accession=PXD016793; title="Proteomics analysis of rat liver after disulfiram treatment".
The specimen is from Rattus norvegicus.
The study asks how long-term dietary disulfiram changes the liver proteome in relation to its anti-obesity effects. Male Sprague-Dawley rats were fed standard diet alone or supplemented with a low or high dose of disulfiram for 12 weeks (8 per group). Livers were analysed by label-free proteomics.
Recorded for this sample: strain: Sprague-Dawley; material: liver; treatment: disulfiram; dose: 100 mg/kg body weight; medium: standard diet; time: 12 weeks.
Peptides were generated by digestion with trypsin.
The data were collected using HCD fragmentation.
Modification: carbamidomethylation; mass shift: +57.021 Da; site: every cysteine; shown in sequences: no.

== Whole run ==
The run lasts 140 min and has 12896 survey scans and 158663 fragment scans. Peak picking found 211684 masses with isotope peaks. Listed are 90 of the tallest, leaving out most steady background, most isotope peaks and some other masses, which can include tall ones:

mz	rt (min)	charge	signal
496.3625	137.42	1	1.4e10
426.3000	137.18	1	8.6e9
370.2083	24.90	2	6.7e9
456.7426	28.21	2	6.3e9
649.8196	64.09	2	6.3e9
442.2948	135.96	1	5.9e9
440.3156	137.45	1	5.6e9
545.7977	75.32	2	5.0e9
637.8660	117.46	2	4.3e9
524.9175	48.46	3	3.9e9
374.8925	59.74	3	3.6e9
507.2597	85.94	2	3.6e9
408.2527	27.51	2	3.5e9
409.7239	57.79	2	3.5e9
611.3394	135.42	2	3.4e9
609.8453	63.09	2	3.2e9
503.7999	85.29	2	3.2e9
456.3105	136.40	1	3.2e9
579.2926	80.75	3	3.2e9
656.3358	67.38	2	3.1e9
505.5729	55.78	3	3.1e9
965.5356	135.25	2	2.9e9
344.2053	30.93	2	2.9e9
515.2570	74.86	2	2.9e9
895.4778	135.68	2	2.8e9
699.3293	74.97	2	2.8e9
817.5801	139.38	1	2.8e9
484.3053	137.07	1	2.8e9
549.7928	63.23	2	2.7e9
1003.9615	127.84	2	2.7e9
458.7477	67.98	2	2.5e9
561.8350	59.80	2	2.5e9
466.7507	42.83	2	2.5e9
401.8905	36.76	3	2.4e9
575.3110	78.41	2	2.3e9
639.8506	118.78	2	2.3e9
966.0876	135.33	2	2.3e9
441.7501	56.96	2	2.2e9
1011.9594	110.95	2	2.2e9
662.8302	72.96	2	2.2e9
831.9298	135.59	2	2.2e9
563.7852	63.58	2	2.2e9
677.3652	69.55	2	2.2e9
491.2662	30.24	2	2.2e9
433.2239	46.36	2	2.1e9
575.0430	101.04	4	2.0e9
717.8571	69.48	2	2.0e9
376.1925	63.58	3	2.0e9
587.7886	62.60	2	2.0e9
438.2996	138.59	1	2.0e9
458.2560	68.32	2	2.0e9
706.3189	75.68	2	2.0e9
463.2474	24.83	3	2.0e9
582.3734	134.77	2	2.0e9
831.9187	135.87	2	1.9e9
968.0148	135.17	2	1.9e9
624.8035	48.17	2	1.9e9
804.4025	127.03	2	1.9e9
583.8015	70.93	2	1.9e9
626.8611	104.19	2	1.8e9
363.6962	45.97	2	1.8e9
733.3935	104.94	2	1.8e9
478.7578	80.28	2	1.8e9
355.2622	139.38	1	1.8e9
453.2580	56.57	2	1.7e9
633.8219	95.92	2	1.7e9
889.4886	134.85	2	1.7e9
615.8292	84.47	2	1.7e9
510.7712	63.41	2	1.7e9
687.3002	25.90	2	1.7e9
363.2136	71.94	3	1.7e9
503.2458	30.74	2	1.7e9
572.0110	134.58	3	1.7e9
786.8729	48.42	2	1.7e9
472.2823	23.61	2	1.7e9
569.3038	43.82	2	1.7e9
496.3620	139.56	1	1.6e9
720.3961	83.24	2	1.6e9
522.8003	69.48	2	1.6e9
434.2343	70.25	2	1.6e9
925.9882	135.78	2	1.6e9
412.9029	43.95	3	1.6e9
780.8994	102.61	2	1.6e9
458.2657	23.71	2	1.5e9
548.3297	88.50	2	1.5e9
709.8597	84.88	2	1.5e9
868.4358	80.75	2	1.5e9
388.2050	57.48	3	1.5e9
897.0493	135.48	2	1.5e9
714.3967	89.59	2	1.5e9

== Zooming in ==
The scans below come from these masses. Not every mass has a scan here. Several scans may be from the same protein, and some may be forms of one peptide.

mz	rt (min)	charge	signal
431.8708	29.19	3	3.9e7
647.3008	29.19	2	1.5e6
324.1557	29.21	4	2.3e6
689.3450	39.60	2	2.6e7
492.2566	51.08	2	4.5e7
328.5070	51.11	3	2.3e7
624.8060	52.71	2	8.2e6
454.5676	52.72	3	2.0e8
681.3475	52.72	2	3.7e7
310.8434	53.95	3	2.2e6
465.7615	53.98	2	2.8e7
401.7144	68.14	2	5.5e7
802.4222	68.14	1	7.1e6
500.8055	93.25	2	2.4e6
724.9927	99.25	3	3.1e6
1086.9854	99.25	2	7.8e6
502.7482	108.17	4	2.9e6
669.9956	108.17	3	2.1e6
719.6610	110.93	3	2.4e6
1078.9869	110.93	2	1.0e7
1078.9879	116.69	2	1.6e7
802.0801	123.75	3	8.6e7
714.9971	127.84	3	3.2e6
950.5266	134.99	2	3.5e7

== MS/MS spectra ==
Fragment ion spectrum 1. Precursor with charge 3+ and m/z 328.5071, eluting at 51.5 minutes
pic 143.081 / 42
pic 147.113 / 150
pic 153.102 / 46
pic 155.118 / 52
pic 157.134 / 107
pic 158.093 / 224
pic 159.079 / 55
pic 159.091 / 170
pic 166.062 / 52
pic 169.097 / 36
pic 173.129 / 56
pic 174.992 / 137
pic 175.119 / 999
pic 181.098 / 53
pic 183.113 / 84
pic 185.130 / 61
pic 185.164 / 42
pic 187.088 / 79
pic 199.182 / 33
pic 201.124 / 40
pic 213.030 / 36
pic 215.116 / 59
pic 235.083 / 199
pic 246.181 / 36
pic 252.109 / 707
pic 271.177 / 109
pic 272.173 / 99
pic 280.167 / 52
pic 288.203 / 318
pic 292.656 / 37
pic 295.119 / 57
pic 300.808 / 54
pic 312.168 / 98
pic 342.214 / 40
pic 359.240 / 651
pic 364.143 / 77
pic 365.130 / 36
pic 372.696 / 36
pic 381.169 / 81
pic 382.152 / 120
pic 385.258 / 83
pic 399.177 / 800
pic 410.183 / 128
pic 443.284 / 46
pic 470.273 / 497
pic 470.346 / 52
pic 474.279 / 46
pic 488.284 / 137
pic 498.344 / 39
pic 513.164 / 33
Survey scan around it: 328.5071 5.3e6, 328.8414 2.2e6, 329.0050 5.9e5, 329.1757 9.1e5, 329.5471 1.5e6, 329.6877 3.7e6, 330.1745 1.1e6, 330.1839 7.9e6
Proposed peptide: NHFPEALR, probability 99%
From: Sulfotransferase 1E1 (Sult1e1, P52844)
Marked peaks: 157.134 internal AL-CO | 158.093 y1-NH3 | 175.119 y1 | 185.130 internal AL | 235.083 b2-NH3 | 252.109 b2 | 271.177 y2-NH3 | 288.203 y2 | 342.214 y3-NH3 | 359.240 y3 | 381.169 b3-H2O | 382.152 b3-NH3 | 399.177 b3 | 470.273 y4-H2O | 488.284 y4

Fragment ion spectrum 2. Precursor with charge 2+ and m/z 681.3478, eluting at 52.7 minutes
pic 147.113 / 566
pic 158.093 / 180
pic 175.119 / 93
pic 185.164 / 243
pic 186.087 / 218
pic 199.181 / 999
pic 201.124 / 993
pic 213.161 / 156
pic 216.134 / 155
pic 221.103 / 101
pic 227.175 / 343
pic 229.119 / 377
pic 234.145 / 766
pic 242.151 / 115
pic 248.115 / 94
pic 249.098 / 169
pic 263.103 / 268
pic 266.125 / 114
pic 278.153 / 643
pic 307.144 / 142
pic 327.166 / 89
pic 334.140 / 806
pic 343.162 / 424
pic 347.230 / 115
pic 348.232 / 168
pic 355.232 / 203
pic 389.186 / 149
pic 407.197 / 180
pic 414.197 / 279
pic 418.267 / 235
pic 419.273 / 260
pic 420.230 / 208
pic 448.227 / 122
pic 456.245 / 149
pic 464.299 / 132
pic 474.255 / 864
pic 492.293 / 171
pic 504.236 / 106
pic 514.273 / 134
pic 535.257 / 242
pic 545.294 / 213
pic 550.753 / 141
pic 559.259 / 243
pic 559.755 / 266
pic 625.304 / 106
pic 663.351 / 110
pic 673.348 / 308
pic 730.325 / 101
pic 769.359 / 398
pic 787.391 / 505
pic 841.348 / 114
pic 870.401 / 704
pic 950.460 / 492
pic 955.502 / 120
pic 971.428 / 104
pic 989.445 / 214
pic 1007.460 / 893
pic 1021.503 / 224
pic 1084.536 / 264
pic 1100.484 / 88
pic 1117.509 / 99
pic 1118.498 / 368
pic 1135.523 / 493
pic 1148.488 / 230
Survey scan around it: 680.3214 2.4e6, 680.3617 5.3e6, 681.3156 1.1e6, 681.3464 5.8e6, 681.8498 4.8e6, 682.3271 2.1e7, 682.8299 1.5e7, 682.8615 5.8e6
Proposed peptide: IIQHTSFQEMK, probability 99%
From: Sulfotransferase 1E1 (Sult1e1, P52844)
Marked peaks: 147.113 y1 | 199.181 a2 | 227.175 b2 | 242.151 internal IQ | 266.125 internal QH | 278.153 y2 | 355.232 b3 | 389.186 y3-H2O | 407.197 y3 | 464.299 a4 | 492.293 b4 | 504.236 y8 2+ | 535.257 y4 | 559.259 y9-H2O 2+ | 559.755 y9-NH3 2+ | 663.351 b6-NH3 | 769.359 y6 | 870.401 y7 | 955.502 b8 | 989.445 y8-H2O | 1007.460 y8 | 1084.536 b9 | 1117.509 y9-H2O | 1118.498 y9-NH3 | 1135.523 y9
Probably co-isolated: DINAYNGAAPTEK, 2+, precursor 682.33. Ions: 229.119 b2 | 343.162 b3 | 414.197 b4 | 474.255 y4 | 545.294 y5 | 673.348 y7 | 787.391 y8 | 950.460 y9

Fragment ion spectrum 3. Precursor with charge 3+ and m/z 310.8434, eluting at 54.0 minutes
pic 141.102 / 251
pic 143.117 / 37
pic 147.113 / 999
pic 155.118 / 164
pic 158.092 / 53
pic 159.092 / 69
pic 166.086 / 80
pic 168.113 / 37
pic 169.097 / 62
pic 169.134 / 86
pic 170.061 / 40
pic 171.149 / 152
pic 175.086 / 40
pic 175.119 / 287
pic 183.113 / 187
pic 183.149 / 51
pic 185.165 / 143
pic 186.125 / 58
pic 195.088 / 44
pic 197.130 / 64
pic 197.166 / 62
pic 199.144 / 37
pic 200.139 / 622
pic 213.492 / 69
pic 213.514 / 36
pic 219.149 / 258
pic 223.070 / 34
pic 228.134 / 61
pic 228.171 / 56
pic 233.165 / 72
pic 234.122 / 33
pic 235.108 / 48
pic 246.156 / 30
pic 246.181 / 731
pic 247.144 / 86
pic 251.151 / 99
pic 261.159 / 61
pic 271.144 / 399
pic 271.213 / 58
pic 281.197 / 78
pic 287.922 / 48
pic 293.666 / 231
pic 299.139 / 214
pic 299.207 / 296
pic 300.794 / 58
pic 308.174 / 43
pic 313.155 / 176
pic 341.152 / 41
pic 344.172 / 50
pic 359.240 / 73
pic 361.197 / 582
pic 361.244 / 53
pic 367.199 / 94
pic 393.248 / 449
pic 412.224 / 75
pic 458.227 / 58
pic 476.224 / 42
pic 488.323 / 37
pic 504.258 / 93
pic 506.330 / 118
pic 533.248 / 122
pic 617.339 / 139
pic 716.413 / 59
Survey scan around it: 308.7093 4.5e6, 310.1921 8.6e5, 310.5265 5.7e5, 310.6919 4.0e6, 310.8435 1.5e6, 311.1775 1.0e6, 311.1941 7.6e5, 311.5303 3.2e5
Proposed peptide: KGIVGDWR, probability 99%
From: Sulfotransferase 1E1 (Sult1e1, P52844)
Marked peaks: 141.102 b3-H2O 2+ | 158.092 y1-NH3 | 159.092 Imm-W | 168.113 b2-H2O | 169.097 b2-NH3 | 175.119 y1 | 186.125 b2 | 219.149 b5-H2O 2+ | 271.213 a3 | 281.197 b3-H2O | 299.207 b3 | 344.172 y2-NH3 | 361.197 y2 | 476.224 y3 | 533.248 y4
Probably co-isolated: IVVLHGYK, 3+, precursor 310.19. Ions: 147.113 y1 | 367.199 y3 | 504.258 y4 | 617.339 y5 | 716.413 y6

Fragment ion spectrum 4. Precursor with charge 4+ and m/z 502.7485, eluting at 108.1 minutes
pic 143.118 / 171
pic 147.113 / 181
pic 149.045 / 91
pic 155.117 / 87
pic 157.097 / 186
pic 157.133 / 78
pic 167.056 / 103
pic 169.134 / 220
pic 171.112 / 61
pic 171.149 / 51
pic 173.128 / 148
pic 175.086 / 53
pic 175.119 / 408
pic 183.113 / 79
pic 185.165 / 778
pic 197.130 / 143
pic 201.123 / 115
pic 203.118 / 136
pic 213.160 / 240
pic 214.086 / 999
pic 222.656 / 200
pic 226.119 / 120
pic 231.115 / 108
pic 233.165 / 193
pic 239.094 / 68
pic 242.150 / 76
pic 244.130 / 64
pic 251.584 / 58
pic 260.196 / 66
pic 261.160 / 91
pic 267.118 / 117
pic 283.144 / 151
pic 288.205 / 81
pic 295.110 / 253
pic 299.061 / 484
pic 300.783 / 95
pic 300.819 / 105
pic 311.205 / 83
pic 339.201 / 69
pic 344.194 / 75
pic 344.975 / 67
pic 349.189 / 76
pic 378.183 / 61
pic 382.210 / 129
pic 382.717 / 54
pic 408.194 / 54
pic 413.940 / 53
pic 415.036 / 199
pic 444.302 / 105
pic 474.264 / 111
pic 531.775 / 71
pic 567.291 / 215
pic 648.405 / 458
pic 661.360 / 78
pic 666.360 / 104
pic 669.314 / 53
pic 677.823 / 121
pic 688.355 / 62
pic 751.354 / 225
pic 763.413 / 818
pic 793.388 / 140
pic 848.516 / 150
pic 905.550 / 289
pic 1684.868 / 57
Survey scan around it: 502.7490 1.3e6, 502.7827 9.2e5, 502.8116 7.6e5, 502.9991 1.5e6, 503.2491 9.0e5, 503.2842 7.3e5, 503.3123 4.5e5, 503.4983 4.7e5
Proposed peptide: VLFM[+15.9949]FYEDMKEDIRR, probability 99%
From: Sulfotransferase 1E1 (Sult1e1, P52844)
Marked peaks: 175.119 y1 | 185.165 a2 | 213.160 b2 | 222.656 y3 2+ | 408.194 internal LFM[+15.9949] | 444.302 y3 | 474.264 y7 2+ | 531.775 y8 2+ | 669.314 y10-NH3 2+ | 677.823 y10 2+ | 751.354 y11 2+

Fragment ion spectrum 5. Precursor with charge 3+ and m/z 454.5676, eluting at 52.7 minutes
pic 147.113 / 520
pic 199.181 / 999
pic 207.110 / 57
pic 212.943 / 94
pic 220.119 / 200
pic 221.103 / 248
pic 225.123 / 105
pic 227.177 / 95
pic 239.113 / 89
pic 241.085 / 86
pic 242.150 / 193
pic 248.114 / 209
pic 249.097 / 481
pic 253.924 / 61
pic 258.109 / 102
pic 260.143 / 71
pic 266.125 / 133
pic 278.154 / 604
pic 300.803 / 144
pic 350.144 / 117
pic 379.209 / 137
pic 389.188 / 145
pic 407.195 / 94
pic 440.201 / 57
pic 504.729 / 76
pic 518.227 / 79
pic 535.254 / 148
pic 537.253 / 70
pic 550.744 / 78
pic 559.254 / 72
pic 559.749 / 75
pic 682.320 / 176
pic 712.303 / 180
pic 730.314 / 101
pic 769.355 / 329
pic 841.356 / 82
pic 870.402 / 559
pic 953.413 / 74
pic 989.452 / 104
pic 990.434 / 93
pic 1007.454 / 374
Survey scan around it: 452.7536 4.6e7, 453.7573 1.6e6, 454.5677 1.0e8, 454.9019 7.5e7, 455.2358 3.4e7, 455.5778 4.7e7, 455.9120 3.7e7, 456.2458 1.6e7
Same neutral mass as scan 2, at another charge and at about the same time. Recurring here: that scan's b2, y1, y2, y3, y4, y6, y7 and y8.
Proposed peptide: IIQHTSFQEMK, probability 99%
From: Sulfotransferase 1E1 (Sult1e1, P52844)
Marked peaks: 147.113 y1 | 199.181 a2 | 221.103 internal HT-H2O | 227.177 b2 | 239.113 internal HT | 242.150 internal IQ | 258.109 internal QE | 260.143 y2-H2O | 266.125 internal QH | 278.154 y2 | 379.209 internal IQH | 389.188 y3-H2O | 407.195 y3 | 518.227 y4-NH3 | 535.254 y4 | 559.254 y9-H2O 2+ | 559.749 y9-NH3 2+ | 682.320 y5 | 769.355 y6 | 870.402 y7 | 989.452 y8-H2O | 990.434 y8-NH3 | 1007.454 y8

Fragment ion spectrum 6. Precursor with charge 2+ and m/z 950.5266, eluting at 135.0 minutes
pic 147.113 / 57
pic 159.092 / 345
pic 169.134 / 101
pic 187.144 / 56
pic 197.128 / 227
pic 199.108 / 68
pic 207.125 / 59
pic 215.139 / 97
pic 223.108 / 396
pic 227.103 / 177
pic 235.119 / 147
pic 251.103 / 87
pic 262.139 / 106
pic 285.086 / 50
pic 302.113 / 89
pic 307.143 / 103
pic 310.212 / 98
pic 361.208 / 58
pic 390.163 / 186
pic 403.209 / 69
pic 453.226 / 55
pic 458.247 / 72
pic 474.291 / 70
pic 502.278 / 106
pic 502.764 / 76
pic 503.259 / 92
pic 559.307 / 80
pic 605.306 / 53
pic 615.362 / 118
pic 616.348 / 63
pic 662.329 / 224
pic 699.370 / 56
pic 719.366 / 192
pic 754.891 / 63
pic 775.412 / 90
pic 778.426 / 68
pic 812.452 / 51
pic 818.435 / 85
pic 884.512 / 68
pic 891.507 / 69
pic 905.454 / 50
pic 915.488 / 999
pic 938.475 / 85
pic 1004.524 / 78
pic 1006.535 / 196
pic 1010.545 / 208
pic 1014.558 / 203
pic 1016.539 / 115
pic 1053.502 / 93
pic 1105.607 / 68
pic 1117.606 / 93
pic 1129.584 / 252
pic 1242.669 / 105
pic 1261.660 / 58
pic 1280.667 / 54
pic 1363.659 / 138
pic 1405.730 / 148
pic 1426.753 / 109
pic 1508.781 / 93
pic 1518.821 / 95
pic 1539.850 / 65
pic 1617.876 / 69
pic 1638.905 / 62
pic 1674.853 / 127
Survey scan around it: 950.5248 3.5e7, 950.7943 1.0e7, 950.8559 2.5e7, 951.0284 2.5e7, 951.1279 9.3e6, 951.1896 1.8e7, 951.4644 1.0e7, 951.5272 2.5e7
Proposed peptide: LIEFLERDPLAELVDK, probability 90%
From: Sulfotransferase 1E1 (Sult1e1, P52844)
Marked peaks: 147.113 y1 | 262.139 y2 | 361.208 y3 | 474.291 y4 | 884.512 y8 | 1016.539 b8 | 1426.753 b12 | 1539.850 b13 | 1638.905 b14

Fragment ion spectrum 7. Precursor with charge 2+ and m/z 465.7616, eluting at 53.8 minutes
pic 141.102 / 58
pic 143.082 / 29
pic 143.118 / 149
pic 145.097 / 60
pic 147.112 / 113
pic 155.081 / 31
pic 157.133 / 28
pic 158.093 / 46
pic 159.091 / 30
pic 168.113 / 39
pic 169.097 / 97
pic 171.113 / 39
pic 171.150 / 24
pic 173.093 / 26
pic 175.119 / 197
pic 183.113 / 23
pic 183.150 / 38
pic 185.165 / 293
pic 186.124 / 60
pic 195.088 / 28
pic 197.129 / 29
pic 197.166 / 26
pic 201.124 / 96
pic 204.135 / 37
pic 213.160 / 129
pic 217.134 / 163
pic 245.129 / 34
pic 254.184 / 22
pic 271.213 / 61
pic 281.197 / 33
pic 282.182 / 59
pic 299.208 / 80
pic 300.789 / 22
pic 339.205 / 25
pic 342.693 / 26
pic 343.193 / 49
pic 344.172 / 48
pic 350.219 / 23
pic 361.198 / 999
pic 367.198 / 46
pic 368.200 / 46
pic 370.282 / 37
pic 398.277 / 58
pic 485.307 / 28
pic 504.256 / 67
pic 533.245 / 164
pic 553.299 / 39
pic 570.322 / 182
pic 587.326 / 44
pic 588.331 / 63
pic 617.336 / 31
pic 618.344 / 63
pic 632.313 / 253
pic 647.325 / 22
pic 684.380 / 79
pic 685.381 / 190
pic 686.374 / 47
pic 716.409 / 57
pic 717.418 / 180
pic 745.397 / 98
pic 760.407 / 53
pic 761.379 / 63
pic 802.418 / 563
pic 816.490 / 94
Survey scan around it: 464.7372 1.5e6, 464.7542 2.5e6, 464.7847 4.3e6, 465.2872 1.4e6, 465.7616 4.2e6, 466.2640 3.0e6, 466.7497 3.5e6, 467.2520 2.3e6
The same neutral mass as scan 3, in a different charge state and at about the same time. Shared peaks include that scan's b2, b3, y1, y2 and y4.
Proposed peptide: KGIVGDWR, probability 99%
From: Sulfotransferase 1E1 (Sult1e1, P52844)
Marked peaks: 143.118 internal GI-CO | 158.093 y1-NH3 | 159.091 Imm-W | 168.113 b2-H2O | 169.097 b2-NH3 | 171.113 internal GI | 175.119 y1 | 186.124 b2 | 271.213 a3 | 281.197 b3-H2O | 282.182 b3-NH3 | 299.208 b3 | 344.172 y2-NH3 | 361.198 y2 | 370.282 a4 | 398.277 b4 | 533.245 y4 | 553.299 b6-NH3 | 570.322 b6 | 632.313 y5 | 745.397 y6 | 802.418 y7
Probably co-isolated: IVVLHGYK, 2+, precursor 464.78. Ions: 147.112 y1 | 213.160 b2 | 367.198 y3 | 504.256 y4 | 617.336 y5 | 716.409 y6

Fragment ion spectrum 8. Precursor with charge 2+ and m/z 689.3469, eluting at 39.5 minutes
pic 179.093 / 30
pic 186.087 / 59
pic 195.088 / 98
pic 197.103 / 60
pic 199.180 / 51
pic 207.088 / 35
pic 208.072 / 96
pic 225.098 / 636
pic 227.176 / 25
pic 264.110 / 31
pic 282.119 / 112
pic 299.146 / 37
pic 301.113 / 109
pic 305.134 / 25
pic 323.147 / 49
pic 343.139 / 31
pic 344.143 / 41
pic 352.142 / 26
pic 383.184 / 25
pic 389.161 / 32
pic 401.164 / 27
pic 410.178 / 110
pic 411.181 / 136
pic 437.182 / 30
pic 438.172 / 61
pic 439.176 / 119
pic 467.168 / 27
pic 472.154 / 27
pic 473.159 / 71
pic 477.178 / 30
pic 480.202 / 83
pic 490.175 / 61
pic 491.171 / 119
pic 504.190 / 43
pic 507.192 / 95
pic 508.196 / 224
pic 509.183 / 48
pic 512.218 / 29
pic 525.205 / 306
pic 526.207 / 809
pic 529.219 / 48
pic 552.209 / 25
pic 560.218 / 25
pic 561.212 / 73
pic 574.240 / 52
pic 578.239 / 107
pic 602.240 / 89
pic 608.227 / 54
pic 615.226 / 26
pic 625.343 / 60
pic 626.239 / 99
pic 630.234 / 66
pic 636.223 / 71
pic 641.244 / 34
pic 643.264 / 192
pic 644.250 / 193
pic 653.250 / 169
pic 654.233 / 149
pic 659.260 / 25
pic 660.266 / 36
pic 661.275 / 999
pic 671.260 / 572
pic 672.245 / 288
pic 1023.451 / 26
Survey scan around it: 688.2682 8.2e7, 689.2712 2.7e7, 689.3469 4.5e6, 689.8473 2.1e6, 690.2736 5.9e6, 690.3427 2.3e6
Proposed peptide: IIQHTSFQEM[+15.9949]K, probability 60%
From: Sulfotransferase 1E1 (Sult1e1, P52844), if the peptide is right
Marked peaks: 199.180 a2 | 227.176 b2 | 1023.451 y8

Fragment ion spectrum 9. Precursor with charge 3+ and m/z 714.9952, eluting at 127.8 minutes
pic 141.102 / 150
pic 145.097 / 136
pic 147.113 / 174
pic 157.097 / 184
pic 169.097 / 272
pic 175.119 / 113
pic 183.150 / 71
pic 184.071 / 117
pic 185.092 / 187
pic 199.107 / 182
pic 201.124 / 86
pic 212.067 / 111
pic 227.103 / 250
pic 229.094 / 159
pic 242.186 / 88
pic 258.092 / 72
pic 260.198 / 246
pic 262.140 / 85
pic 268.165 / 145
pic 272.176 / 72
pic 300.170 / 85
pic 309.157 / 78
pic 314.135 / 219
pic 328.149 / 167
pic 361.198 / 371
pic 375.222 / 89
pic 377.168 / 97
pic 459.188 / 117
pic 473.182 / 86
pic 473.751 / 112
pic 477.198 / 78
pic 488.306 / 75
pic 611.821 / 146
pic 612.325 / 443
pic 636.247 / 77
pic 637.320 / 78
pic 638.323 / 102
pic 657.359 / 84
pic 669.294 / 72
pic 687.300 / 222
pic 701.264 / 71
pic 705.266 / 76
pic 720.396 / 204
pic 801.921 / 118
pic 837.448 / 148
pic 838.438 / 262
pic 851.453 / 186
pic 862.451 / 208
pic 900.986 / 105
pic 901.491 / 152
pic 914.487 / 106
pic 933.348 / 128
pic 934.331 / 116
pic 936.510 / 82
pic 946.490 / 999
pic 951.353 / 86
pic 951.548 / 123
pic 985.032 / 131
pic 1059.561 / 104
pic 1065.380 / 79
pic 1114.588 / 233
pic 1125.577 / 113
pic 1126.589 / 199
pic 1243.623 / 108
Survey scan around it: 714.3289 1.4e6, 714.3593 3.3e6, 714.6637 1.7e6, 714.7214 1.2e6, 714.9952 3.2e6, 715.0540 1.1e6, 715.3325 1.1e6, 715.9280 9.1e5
Proposed peptide: NNPCTNYSMLPETMIDLK selected as M+2, probability 98%
From: Sulfotransferase 1E1 (Sult1e1, P52844)
Marked peaks: 147.113 y1 | 212.067 b2-NH3 | 229.094 b2 | 242.186 y2-H2O | 260.198 y2 | 328.149 internal PET | 375.222 y3 | 459.188 internal PETM | 473.182 internal NPCT | 473.751 y8 2+ | 488.306 y4 | 636.247 internal PCTNY | 687.300 internal PETMID | 701.264 b6 | 720.396 y6 | 933.348 b8-H2O | 934.331 b8-NH3 | 946.490 y8 | 951.353 b8 | 1059.561 y9 | 1065.380 b9-NH3

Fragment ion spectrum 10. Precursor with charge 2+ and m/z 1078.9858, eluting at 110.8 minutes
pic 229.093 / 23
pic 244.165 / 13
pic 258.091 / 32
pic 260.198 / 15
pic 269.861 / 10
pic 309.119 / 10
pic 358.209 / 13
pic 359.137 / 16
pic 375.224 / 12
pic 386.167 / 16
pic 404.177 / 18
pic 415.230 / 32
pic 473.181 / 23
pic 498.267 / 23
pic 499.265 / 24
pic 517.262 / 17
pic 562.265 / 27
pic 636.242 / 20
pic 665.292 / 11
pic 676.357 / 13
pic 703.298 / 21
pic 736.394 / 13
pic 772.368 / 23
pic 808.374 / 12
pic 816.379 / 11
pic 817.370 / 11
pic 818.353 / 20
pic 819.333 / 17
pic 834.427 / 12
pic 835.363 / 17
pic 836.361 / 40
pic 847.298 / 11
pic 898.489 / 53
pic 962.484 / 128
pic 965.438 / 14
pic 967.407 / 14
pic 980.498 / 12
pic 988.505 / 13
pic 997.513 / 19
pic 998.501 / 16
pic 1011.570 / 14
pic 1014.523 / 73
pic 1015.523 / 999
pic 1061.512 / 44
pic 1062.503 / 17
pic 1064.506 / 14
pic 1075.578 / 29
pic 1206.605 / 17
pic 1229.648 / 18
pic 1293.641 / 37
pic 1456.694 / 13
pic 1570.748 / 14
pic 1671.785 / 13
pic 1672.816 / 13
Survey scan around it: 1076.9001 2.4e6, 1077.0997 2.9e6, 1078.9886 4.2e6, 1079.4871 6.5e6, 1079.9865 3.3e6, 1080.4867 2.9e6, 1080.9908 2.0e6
Proposed peptide: NNPCTNYSMLPETM[+15.9949]IDLK, probability 99%
From: Sulfotransferase 1E1 (Sult1e1, P52844)
Marked peaks: 229.093 b2 | 260.198 y2 | 309.119 b3-NH3 | 375.224 y3 | 736.394 y6 | 847.298 b7-NH3 | 898.489 y8-CH4SO | 962.484 y8 | 1011.570 y9-CH4SO | 1075.578 y9 | 1206.605 y10 | 1229.648 y11-CH4SO | 1293.641 y11 | 1456.694 y12 | 1570.748 y13 | 1671.785 y14

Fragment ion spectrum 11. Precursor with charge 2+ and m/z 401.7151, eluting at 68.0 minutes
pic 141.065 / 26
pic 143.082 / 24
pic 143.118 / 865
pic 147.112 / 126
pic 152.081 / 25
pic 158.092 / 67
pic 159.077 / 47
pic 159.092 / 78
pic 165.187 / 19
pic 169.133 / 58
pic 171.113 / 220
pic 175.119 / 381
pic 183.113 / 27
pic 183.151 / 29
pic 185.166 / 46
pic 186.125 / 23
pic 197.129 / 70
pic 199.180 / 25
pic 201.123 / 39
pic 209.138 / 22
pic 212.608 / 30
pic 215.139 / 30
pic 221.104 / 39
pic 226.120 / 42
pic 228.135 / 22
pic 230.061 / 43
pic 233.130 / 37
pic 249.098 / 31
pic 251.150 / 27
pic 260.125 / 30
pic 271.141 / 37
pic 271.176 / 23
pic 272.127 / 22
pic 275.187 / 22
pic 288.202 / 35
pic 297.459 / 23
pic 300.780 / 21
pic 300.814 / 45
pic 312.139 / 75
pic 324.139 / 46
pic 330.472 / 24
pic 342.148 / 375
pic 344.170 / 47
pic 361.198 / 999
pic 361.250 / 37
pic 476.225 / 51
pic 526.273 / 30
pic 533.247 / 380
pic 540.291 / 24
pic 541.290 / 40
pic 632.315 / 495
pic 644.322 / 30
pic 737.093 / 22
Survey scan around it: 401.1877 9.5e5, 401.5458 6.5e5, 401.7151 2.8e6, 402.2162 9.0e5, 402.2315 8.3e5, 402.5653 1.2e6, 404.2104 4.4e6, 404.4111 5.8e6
Against scan 3, this peptide measures about 128.09 Da lighter. Shared peaks include that scan's y1, y2, y3 and y4. Moved by the same mass: that scan's b3 to 171.113 (b2 here).
Proposed peptide: GIVGDWR, probability 98%
From: Sulfotransferase 1E1 (Sult1e1, P52844)
Marked peaks: 143.118 a2 | 158.092 y1-NH3 | 159.092 Imm-W | 171.113 b2 | 175.119 y1 | 344.170 y2-NH3 | 361.198 y2 | 476.225 y3 | 533.247 y4 | 632.315 y5

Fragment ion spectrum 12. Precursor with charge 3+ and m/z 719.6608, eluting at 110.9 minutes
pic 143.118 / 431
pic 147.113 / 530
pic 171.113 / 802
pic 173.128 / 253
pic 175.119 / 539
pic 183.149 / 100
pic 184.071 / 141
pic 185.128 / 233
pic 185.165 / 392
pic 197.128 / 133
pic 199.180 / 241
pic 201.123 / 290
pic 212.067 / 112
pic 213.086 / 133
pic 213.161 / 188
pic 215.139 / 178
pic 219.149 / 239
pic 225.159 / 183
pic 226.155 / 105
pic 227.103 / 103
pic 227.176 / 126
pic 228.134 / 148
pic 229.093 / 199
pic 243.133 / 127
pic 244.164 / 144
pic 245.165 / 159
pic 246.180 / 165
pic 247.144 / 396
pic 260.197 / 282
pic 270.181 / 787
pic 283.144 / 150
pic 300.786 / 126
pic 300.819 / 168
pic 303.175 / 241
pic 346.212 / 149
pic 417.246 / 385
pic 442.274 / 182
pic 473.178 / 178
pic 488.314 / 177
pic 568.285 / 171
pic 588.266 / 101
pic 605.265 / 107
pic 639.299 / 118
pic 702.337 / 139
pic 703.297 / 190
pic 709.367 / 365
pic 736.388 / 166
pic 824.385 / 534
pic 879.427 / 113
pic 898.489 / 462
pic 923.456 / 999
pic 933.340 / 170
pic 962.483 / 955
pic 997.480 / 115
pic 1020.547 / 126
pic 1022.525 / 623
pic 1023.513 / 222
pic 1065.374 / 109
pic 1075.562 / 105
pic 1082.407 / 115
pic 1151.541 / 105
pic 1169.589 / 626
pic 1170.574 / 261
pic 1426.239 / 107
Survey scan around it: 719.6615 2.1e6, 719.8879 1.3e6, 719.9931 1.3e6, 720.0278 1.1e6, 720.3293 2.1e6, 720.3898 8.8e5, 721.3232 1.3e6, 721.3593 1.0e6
Same neutral mass as scan 10, at another charge and at about the same time. Shared peaks include scan 10's b2, y2, y6, y8 and y9.
Proposed peptide: NNPCTNYSMLPETM[+15.9949]IDLK, probability 90%
From: Sulfotransferase 1E1 (Sult1e1, P52844)
Marked peaks: 147.113 y1 | 212.067 b2-NH3 | 229.093 b2 | 260.197 y2 | 488.314 y4 | 736.388 y6 | 898.489 y8-CH4SO | 933.340 b8-H2O | 962.483 y8 | 1065.374 b9-NH3 | 1075.562 y9 | 1082.407 b9
Probably co-isolated: AVVFVVDSATFQR, 2+, precursor 719.89. Ions: 171.113 b2 | 175.119 y1 | 270.181 b3 | 303.175 y2 | 417.246 b4 | 709.367 y6 | 824.385 y7 | 923.456 y8 | 1022.525 y9 | 1169.589 y10

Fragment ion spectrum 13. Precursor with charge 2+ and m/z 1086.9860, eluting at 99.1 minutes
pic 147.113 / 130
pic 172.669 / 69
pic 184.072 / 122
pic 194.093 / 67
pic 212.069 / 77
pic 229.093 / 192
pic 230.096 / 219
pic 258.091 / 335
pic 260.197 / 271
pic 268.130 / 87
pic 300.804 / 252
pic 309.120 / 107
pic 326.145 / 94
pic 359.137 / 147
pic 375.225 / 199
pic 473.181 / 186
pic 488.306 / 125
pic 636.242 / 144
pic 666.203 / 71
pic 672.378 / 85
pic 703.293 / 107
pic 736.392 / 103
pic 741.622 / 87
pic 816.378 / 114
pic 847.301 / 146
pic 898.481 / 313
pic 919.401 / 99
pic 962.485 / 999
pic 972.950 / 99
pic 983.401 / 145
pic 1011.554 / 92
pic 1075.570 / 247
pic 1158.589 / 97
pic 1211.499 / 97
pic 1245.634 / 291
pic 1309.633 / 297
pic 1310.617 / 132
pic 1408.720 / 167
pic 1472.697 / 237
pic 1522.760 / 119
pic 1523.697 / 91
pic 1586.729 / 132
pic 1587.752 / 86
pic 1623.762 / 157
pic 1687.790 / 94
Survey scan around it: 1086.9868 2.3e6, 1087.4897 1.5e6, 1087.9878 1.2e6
Compared with scan 12, the neutral mass is about 16.00 Da heavier. Shared peaks include scan 12's b2, y1, y2, y4, y6, y8 and y9.
Proposed peptide: NNPCTNYSM[+15.9949]LPETM[+15.9949]IDLK, probability 99%
From: Sulfotransferase 1E1 (Sult1e1, P52844)
Marked peaks: 147.113 y1 | 212.069 b2-NH3 | 229.093 b2 | 230.096 internal PC-CO | 258.091 internal PC | 260.197 y2 | 309.120 b3-NH3 | 326.145 b3 | 359.137 internal PCT | 375.225 y3 | 473.181 internal NPCT | 488.306 y4 | 636.242 internal PCTNY | 703.293 internal PETM[+15.9949]ID | 736.392 y6 | 847.301 b7-NH3 | 962.485 y8 | 972.950 y16 2+ | 1075.570 y9 | 1245.634 y11-CH4SO | 1309.633 y11 | 1472.697 y12 | 1586.729 y13 | 1687.790 y14

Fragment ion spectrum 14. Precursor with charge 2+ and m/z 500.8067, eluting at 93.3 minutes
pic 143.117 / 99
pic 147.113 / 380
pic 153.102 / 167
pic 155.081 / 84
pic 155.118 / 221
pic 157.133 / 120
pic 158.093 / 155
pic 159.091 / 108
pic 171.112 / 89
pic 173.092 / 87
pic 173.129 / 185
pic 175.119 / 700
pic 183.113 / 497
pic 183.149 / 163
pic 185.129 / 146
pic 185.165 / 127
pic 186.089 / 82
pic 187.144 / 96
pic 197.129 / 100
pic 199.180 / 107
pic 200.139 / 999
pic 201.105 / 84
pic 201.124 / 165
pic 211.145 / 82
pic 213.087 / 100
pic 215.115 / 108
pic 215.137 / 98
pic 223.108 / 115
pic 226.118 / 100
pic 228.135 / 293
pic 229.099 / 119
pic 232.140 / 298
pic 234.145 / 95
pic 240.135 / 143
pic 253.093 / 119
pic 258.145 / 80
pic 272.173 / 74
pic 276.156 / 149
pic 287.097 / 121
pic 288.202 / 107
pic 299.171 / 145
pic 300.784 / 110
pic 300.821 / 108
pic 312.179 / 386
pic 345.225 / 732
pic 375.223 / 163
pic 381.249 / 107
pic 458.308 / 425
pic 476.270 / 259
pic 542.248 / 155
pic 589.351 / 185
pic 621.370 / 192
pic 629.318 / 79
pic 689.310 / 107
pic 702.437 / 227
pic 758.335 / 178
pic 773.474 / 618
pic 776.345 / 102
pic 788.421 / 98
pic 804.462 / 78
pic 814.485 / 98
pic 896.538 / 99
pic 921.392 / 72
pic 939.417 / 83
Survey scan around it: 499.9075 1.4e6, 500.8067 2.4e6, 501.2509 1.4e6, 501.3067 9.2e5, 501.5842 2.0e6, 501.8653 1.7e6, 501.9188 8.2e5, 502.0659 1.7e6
Proposed peptide: NLALLTVEK, probability 99%
From: Ubiquitin carboxyl-terminal hydrolase 19 (Usp19, Q6J1Y9)
Marked peaks: 147.113 y1 | 200.139 a2 | 228.135 b2 | 258.145 y2-H2O | 276.156 y2 | 299.171 b3 | 375.223 y3 | 476.270 y4 | 589.351 y5 | 702.437 y6 | 773.474 y7

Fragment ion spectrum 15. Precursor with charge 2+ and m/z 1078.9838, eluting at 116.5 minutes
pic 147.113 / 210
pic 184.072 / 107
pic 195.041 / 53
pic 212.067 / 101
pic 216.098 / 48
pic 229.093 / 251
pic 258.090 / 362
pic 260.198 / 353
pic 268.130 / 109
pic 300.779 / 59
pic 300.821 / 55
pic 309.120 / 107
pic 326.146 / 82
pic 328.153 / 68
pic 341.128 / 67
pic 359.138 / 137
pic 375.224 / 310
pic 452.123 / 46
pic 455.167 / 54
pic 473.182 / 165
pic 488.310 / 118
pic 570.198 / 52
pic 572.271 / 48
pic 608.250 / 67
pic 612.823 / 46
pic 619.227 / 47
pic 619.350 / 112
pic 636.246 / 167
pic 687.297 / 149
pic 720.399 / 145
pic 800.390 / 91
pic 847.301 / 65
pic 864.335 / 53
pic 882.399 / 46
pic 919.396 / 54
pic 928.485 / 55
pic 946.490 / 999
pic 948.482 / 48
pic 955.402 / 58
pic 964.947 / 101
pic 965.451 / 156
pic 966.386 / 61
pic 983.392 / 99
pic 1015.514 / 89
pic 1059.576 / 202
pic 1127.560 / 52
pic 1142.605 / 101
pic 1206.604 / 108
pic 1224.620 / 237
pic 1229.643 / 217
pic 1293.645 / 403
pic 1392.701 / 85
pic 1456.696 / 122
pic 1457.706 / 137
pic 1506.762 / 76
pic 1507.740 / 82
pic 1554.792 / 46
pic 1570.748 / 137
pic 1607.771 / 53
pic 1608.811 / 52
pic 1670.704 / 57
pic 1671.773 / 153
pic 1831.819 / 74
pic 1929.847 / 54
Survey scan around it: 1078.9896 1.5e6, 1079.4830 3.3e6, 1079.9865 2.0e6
Same precursor as scan 10, but 6 min later. A modification may sit on another residue here, which would move the fragments between the two sites. Shared peaks include scan 10's b2, y2, y3, y10, y11, y12, y13 and y14.
Proposed peptide: NNPCTNYSM[+15.9949]LPETMIDLK, probability 99%
From: Sulfotransferase 1E1 (Sult1e1, P52844)
Marked peaks: 147.113 y1 | 212.067 b2-NH3 | 216.098 internal TN | 229.093 b2 | 258.090 internal PC | 260.198 y2 | 309.120 b3-NH3 | 326.146 b3 | 328.153 internal PET | 341.128 internal PCT-H2O | 359.138 internal PCT | 375.224 y3 | 473.182 internal NPCT | 488.310 y4 | 570.198 b5-NH3 | 572.271 internal PETMI | 619.350 y5 | 636.246 internal PCTNY | 687.297 internal PETMID | 720.399 y6 | 847.301 b7-NH3 | 864.335 b7 | 928.485 y8-H2O | 946.490 y8 | 964.947 y16 2+ | 965.451 y16 2+ 13C | 1059.576 y9 | 1206.604 y10 | 1229.643 y11-CH4SO | 1293.645 y11 | 1392.701 y12-CH4SO | 1456.696 y12 | 1457.706 y12 13C | 1506.762 y13-CH4SO | 1570.748 y13 | 1671.773 y14 | 1831.819 y15

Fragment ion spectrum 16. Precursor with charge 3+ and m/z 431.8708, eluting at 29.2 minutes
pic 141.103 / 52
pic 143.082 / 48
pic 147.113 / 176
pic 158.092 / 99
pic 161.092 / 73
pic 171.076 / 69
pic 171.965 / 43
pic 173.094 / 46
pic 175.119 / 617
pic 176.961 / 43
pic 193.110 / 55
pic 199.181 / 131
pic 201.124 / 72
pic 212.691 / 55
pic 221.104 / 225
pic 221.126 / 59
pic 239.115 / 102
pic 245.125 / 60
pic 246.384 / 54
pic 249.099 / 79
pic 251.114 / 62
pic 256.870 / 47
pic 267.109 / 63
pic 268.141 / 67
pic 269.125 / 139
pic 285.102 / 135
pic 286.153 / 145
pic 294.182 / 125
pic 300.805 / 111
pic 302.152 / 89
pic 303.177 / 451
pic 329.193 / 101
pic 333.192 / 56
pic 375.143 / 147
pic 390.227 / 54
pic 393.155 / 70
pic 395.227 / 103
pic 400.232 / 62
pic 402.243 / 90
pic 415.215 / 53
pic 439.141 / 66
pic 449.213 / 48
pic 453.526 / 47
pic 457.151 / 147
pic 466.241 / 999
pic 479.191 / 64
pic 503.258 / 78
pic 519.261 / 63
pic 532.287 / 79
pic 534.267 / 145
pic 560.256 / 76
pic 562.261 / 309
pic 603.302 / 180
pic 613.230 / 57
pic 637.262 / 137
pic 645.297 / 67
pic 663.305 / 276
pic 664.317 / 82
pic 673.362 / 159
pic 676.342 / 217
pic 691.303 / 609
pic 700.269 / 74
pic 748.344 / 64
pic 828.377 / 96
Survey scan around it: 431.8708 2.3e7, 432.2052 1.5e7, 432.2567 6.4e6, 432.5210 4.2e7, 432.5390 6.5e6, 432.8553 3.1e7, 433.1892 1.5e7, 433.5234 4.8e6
Proposed peptide: ERFEEHYQR, probability 99%
From: Sulfotransferase 1E1 (Sult1e1, P52844)
Marked peaks: 158.092 y1-NH3 | 175.119 y1 | 239.115 internal EH-CO | 249.099 internal EH-H2O | 267.109 internal EH | 268.141 b2-H2O | 269.125 b2-NH3 | 286.153 b2 | 302.152 y4 2+ | 303.177 y2 | 415.215 b3-H2O | 449.213 y3-NH3 | 466.241 y3 | 534.267 a4 | 562.261 b4 | 603.302 y4 | 663.305 a5 | 691.303 b5 | 828.377 b6

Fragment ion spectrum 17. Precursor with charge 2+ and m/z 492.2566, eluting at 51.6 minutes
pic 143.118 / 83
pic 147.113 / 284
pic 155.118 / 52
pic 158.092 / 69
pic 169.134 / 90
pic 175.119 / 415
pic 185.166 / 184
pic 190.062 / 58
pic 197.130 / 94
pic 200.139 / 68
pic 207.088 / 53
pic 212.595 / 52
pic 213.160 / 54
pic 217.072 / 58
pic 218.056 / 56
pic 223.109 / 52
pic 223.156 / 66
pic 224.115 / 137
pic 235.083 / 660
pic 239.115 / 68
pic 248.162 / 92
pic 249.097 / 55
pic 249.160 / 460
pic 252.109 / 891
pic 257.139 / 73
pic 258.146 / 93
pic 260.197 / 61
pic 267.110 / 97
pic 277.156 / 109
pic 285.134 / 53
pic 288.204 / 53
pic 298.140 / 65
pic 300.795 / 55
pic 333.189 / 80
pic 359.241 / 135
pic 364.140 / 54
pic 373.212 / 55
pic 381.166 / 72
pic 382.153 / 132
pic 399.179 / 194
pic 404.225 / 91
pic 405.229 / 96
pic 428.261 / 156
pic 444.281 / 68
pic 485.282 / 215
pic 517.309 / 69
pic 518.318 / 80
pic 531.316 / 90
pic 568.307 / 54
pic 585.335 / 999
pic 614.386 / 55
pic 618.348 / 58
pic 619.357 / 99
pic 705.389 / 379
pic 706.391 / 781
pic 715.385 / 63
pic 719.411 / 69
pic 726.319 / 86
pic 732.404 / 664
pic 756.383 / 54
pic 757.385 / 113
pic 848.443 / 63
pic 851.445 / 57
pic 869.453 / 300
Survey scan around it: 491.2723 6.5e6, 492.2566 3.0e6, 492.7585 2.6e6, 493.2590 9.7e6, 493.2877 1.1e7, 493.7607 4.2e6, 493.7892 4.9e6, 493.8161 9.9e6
The same neutral mass as scan 1, in a different charge state and at about the same time. Recurring here: scan 1's b2, b3, y1, y2 and y3.
Proposed peptide: NHFPEALR, probability 99%
From: Sulfotransferase 1E1 (Sult1e1, P52844)
Marked peaks: 158.092 y1-NH3 | 175.119 y1 | 224.115 a2 | 235.083 b2-NH3 | 252.109 b2 | 257.139 internal HF-CO | 285.134 internal HF | 288.204 y2 | 298.140 internal PEA | 359.241 y3 | 381.166 b3-H2O | 382.153 b3-NH3 | 399.179 b3 | 568.307 y5-NH3 | 585.335 y5 | 715.385 y6-NH3 | 732.404 y6 | 851.445 y7-H2O

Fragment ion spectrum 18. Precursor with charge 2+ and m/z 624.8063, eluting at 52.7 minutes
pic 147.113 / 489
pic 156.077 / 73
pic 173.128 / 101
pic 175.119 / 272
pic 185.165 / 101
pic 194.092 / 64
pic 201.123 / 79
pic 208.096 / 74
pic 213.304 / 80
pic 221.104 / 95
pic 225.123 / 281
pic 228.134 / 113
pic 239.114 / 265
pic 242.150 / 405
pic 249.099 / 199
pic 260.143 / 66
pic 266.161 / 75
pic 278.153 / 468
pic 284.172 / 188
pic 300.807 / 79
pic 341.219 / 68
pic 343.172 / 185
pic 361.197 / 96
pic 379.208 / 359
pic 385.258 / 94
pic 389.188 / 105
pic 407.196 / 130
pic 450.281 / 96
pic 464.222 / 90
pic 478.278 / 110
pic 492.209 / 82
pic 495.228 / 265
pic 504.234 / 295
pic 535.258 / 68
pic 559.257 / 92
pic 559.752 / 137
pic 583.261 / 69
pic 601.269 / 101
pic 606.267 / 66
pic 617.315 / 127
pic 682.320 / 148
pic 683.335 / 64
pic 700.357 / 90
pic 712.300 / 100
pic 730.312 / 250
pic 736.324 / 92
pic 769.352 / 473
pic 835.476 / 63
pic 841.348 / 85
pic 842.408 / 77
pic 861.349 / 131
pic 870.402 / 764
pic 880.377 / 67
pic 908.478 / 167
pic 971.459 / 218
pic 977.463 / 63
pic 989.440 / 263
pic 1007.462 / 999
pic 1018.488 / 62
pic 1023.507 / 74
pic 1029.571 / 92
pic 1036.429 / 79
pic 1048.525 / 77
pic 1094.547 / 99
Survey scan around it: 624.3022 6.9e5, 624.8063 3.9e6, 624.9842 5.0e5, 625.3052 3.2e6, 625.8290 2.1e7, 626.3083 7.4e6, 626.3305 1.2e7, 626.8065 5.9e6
Compared with scan 5, this peptide measures about 113.08 Da lighter. The two peak together, so the shorter may have broken off the longer in the ion source. The peaks in common include that scan's y1, y2, y3, y4, y5, y6, y7 and y8.
Proposed peptide: IQHTSFQEMK, probability 99%
From: Sulfotransferase 1E1 (Sult1e1, P52844)
Marked peaks: 147.113 y1 | 221.104 internal HT-H2O | 225.123 b2-NH3 | 239.114 internal HT | 242.150 b2 | 260.143 y2-H2O | 278.153 y2 | 361.197 b3-H2O | 379.208 b3 | 389.188 y3-H2O | 407.196 y3 | 492.209 internal SFQE | 495.228 y8-H2O 2+ | 504.234 y8 2+ | 535.258 y4 | 559.257 y9-H2O 2+ | 559.752 y9-NH3 2+ | 682.320 y5 | 769.352 y6 | 842.408 b7 | 870.402 y7 | 971.459 b8 | 989.440 y8-H2O | 1007.462 y8

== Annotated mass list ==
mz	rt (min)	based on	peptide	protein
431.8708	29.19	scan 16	ERFEEHYQR	Sult1e1
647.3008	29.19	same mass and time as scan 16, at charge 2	ERFEEHYQR	Sult1e1
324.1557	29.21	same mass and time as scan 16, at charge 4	ERFEEHYQR	Sult1e1
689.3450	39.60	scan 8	IIQHTSFQEM[+15.9949]K (uncertain)	Sult1e1, if the peptide is right
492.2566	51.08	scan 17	NHFPEALR	Sult1e1
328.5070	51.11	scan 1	NHFPEALR	Sult1e1
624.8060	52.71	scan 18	IQHTSFQEMK	Sult1e1
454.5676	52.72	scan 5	IIQHTSFQEMK	Sult1e1
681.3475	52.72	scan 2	IIQHTSFQEMK	Sult1e1
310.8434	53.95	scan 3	KGIVGDWR	Sult1e1
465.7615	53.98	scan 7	KGIVGDWR	Sult1e1
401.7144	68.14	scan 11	GIVGDWR	Sult1e1
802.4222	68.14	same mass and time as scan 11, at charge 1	GIVGDWR	Sult1e1
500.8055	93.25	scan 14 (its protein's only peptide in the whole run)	NLALLTVEK	Usp19 (rests on one peptide)
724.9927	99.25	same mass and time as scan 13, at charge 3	NNPCTNYSM[+15.9949]LPETM[+15.9949]IDLK	Sult1e1
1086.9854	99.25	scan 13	NNPCTNYSM[+15.9949]LPETM[+15.9949]IDLK	Sult1e1
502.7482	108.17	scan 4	VLFM[+15.9949]FYEDMKEDIRR	Sult1e1
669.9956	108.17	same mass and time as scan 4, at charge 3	VLFM[+15.9949]FYEDMKEDIRR	Sult1e1
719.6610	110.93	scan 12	NNPCTNYSMLPETM[+15.9949]IDLK	Sult1e1
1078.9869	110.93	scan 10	NNPCTNYSMLPETM[+15.9949]IDLK	Sult1e1
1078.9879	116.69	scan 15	NNPCTNYSM[+15.9949]LPETMIDLK	Sult1e1
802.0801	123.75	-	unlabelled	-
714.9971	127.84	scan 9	NNPCTNYSMLPETMIDLK selected as M+2	Sult1e1
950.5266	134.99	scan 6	LIEFLERDPLAELVDK	Sult1e1

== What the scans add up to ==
- Scans 1, 2, 3, 4, 5, 6, 7, 9, 10, 11, 12, 13, 15, 16, 17 and 18: 9 peptides of Sulfotransferase 1E1 (Sult1e1, P52844). These scans cover residues 188-202, 207-251 and 258-282 of its 295 residues. Scan 8 may belong here too.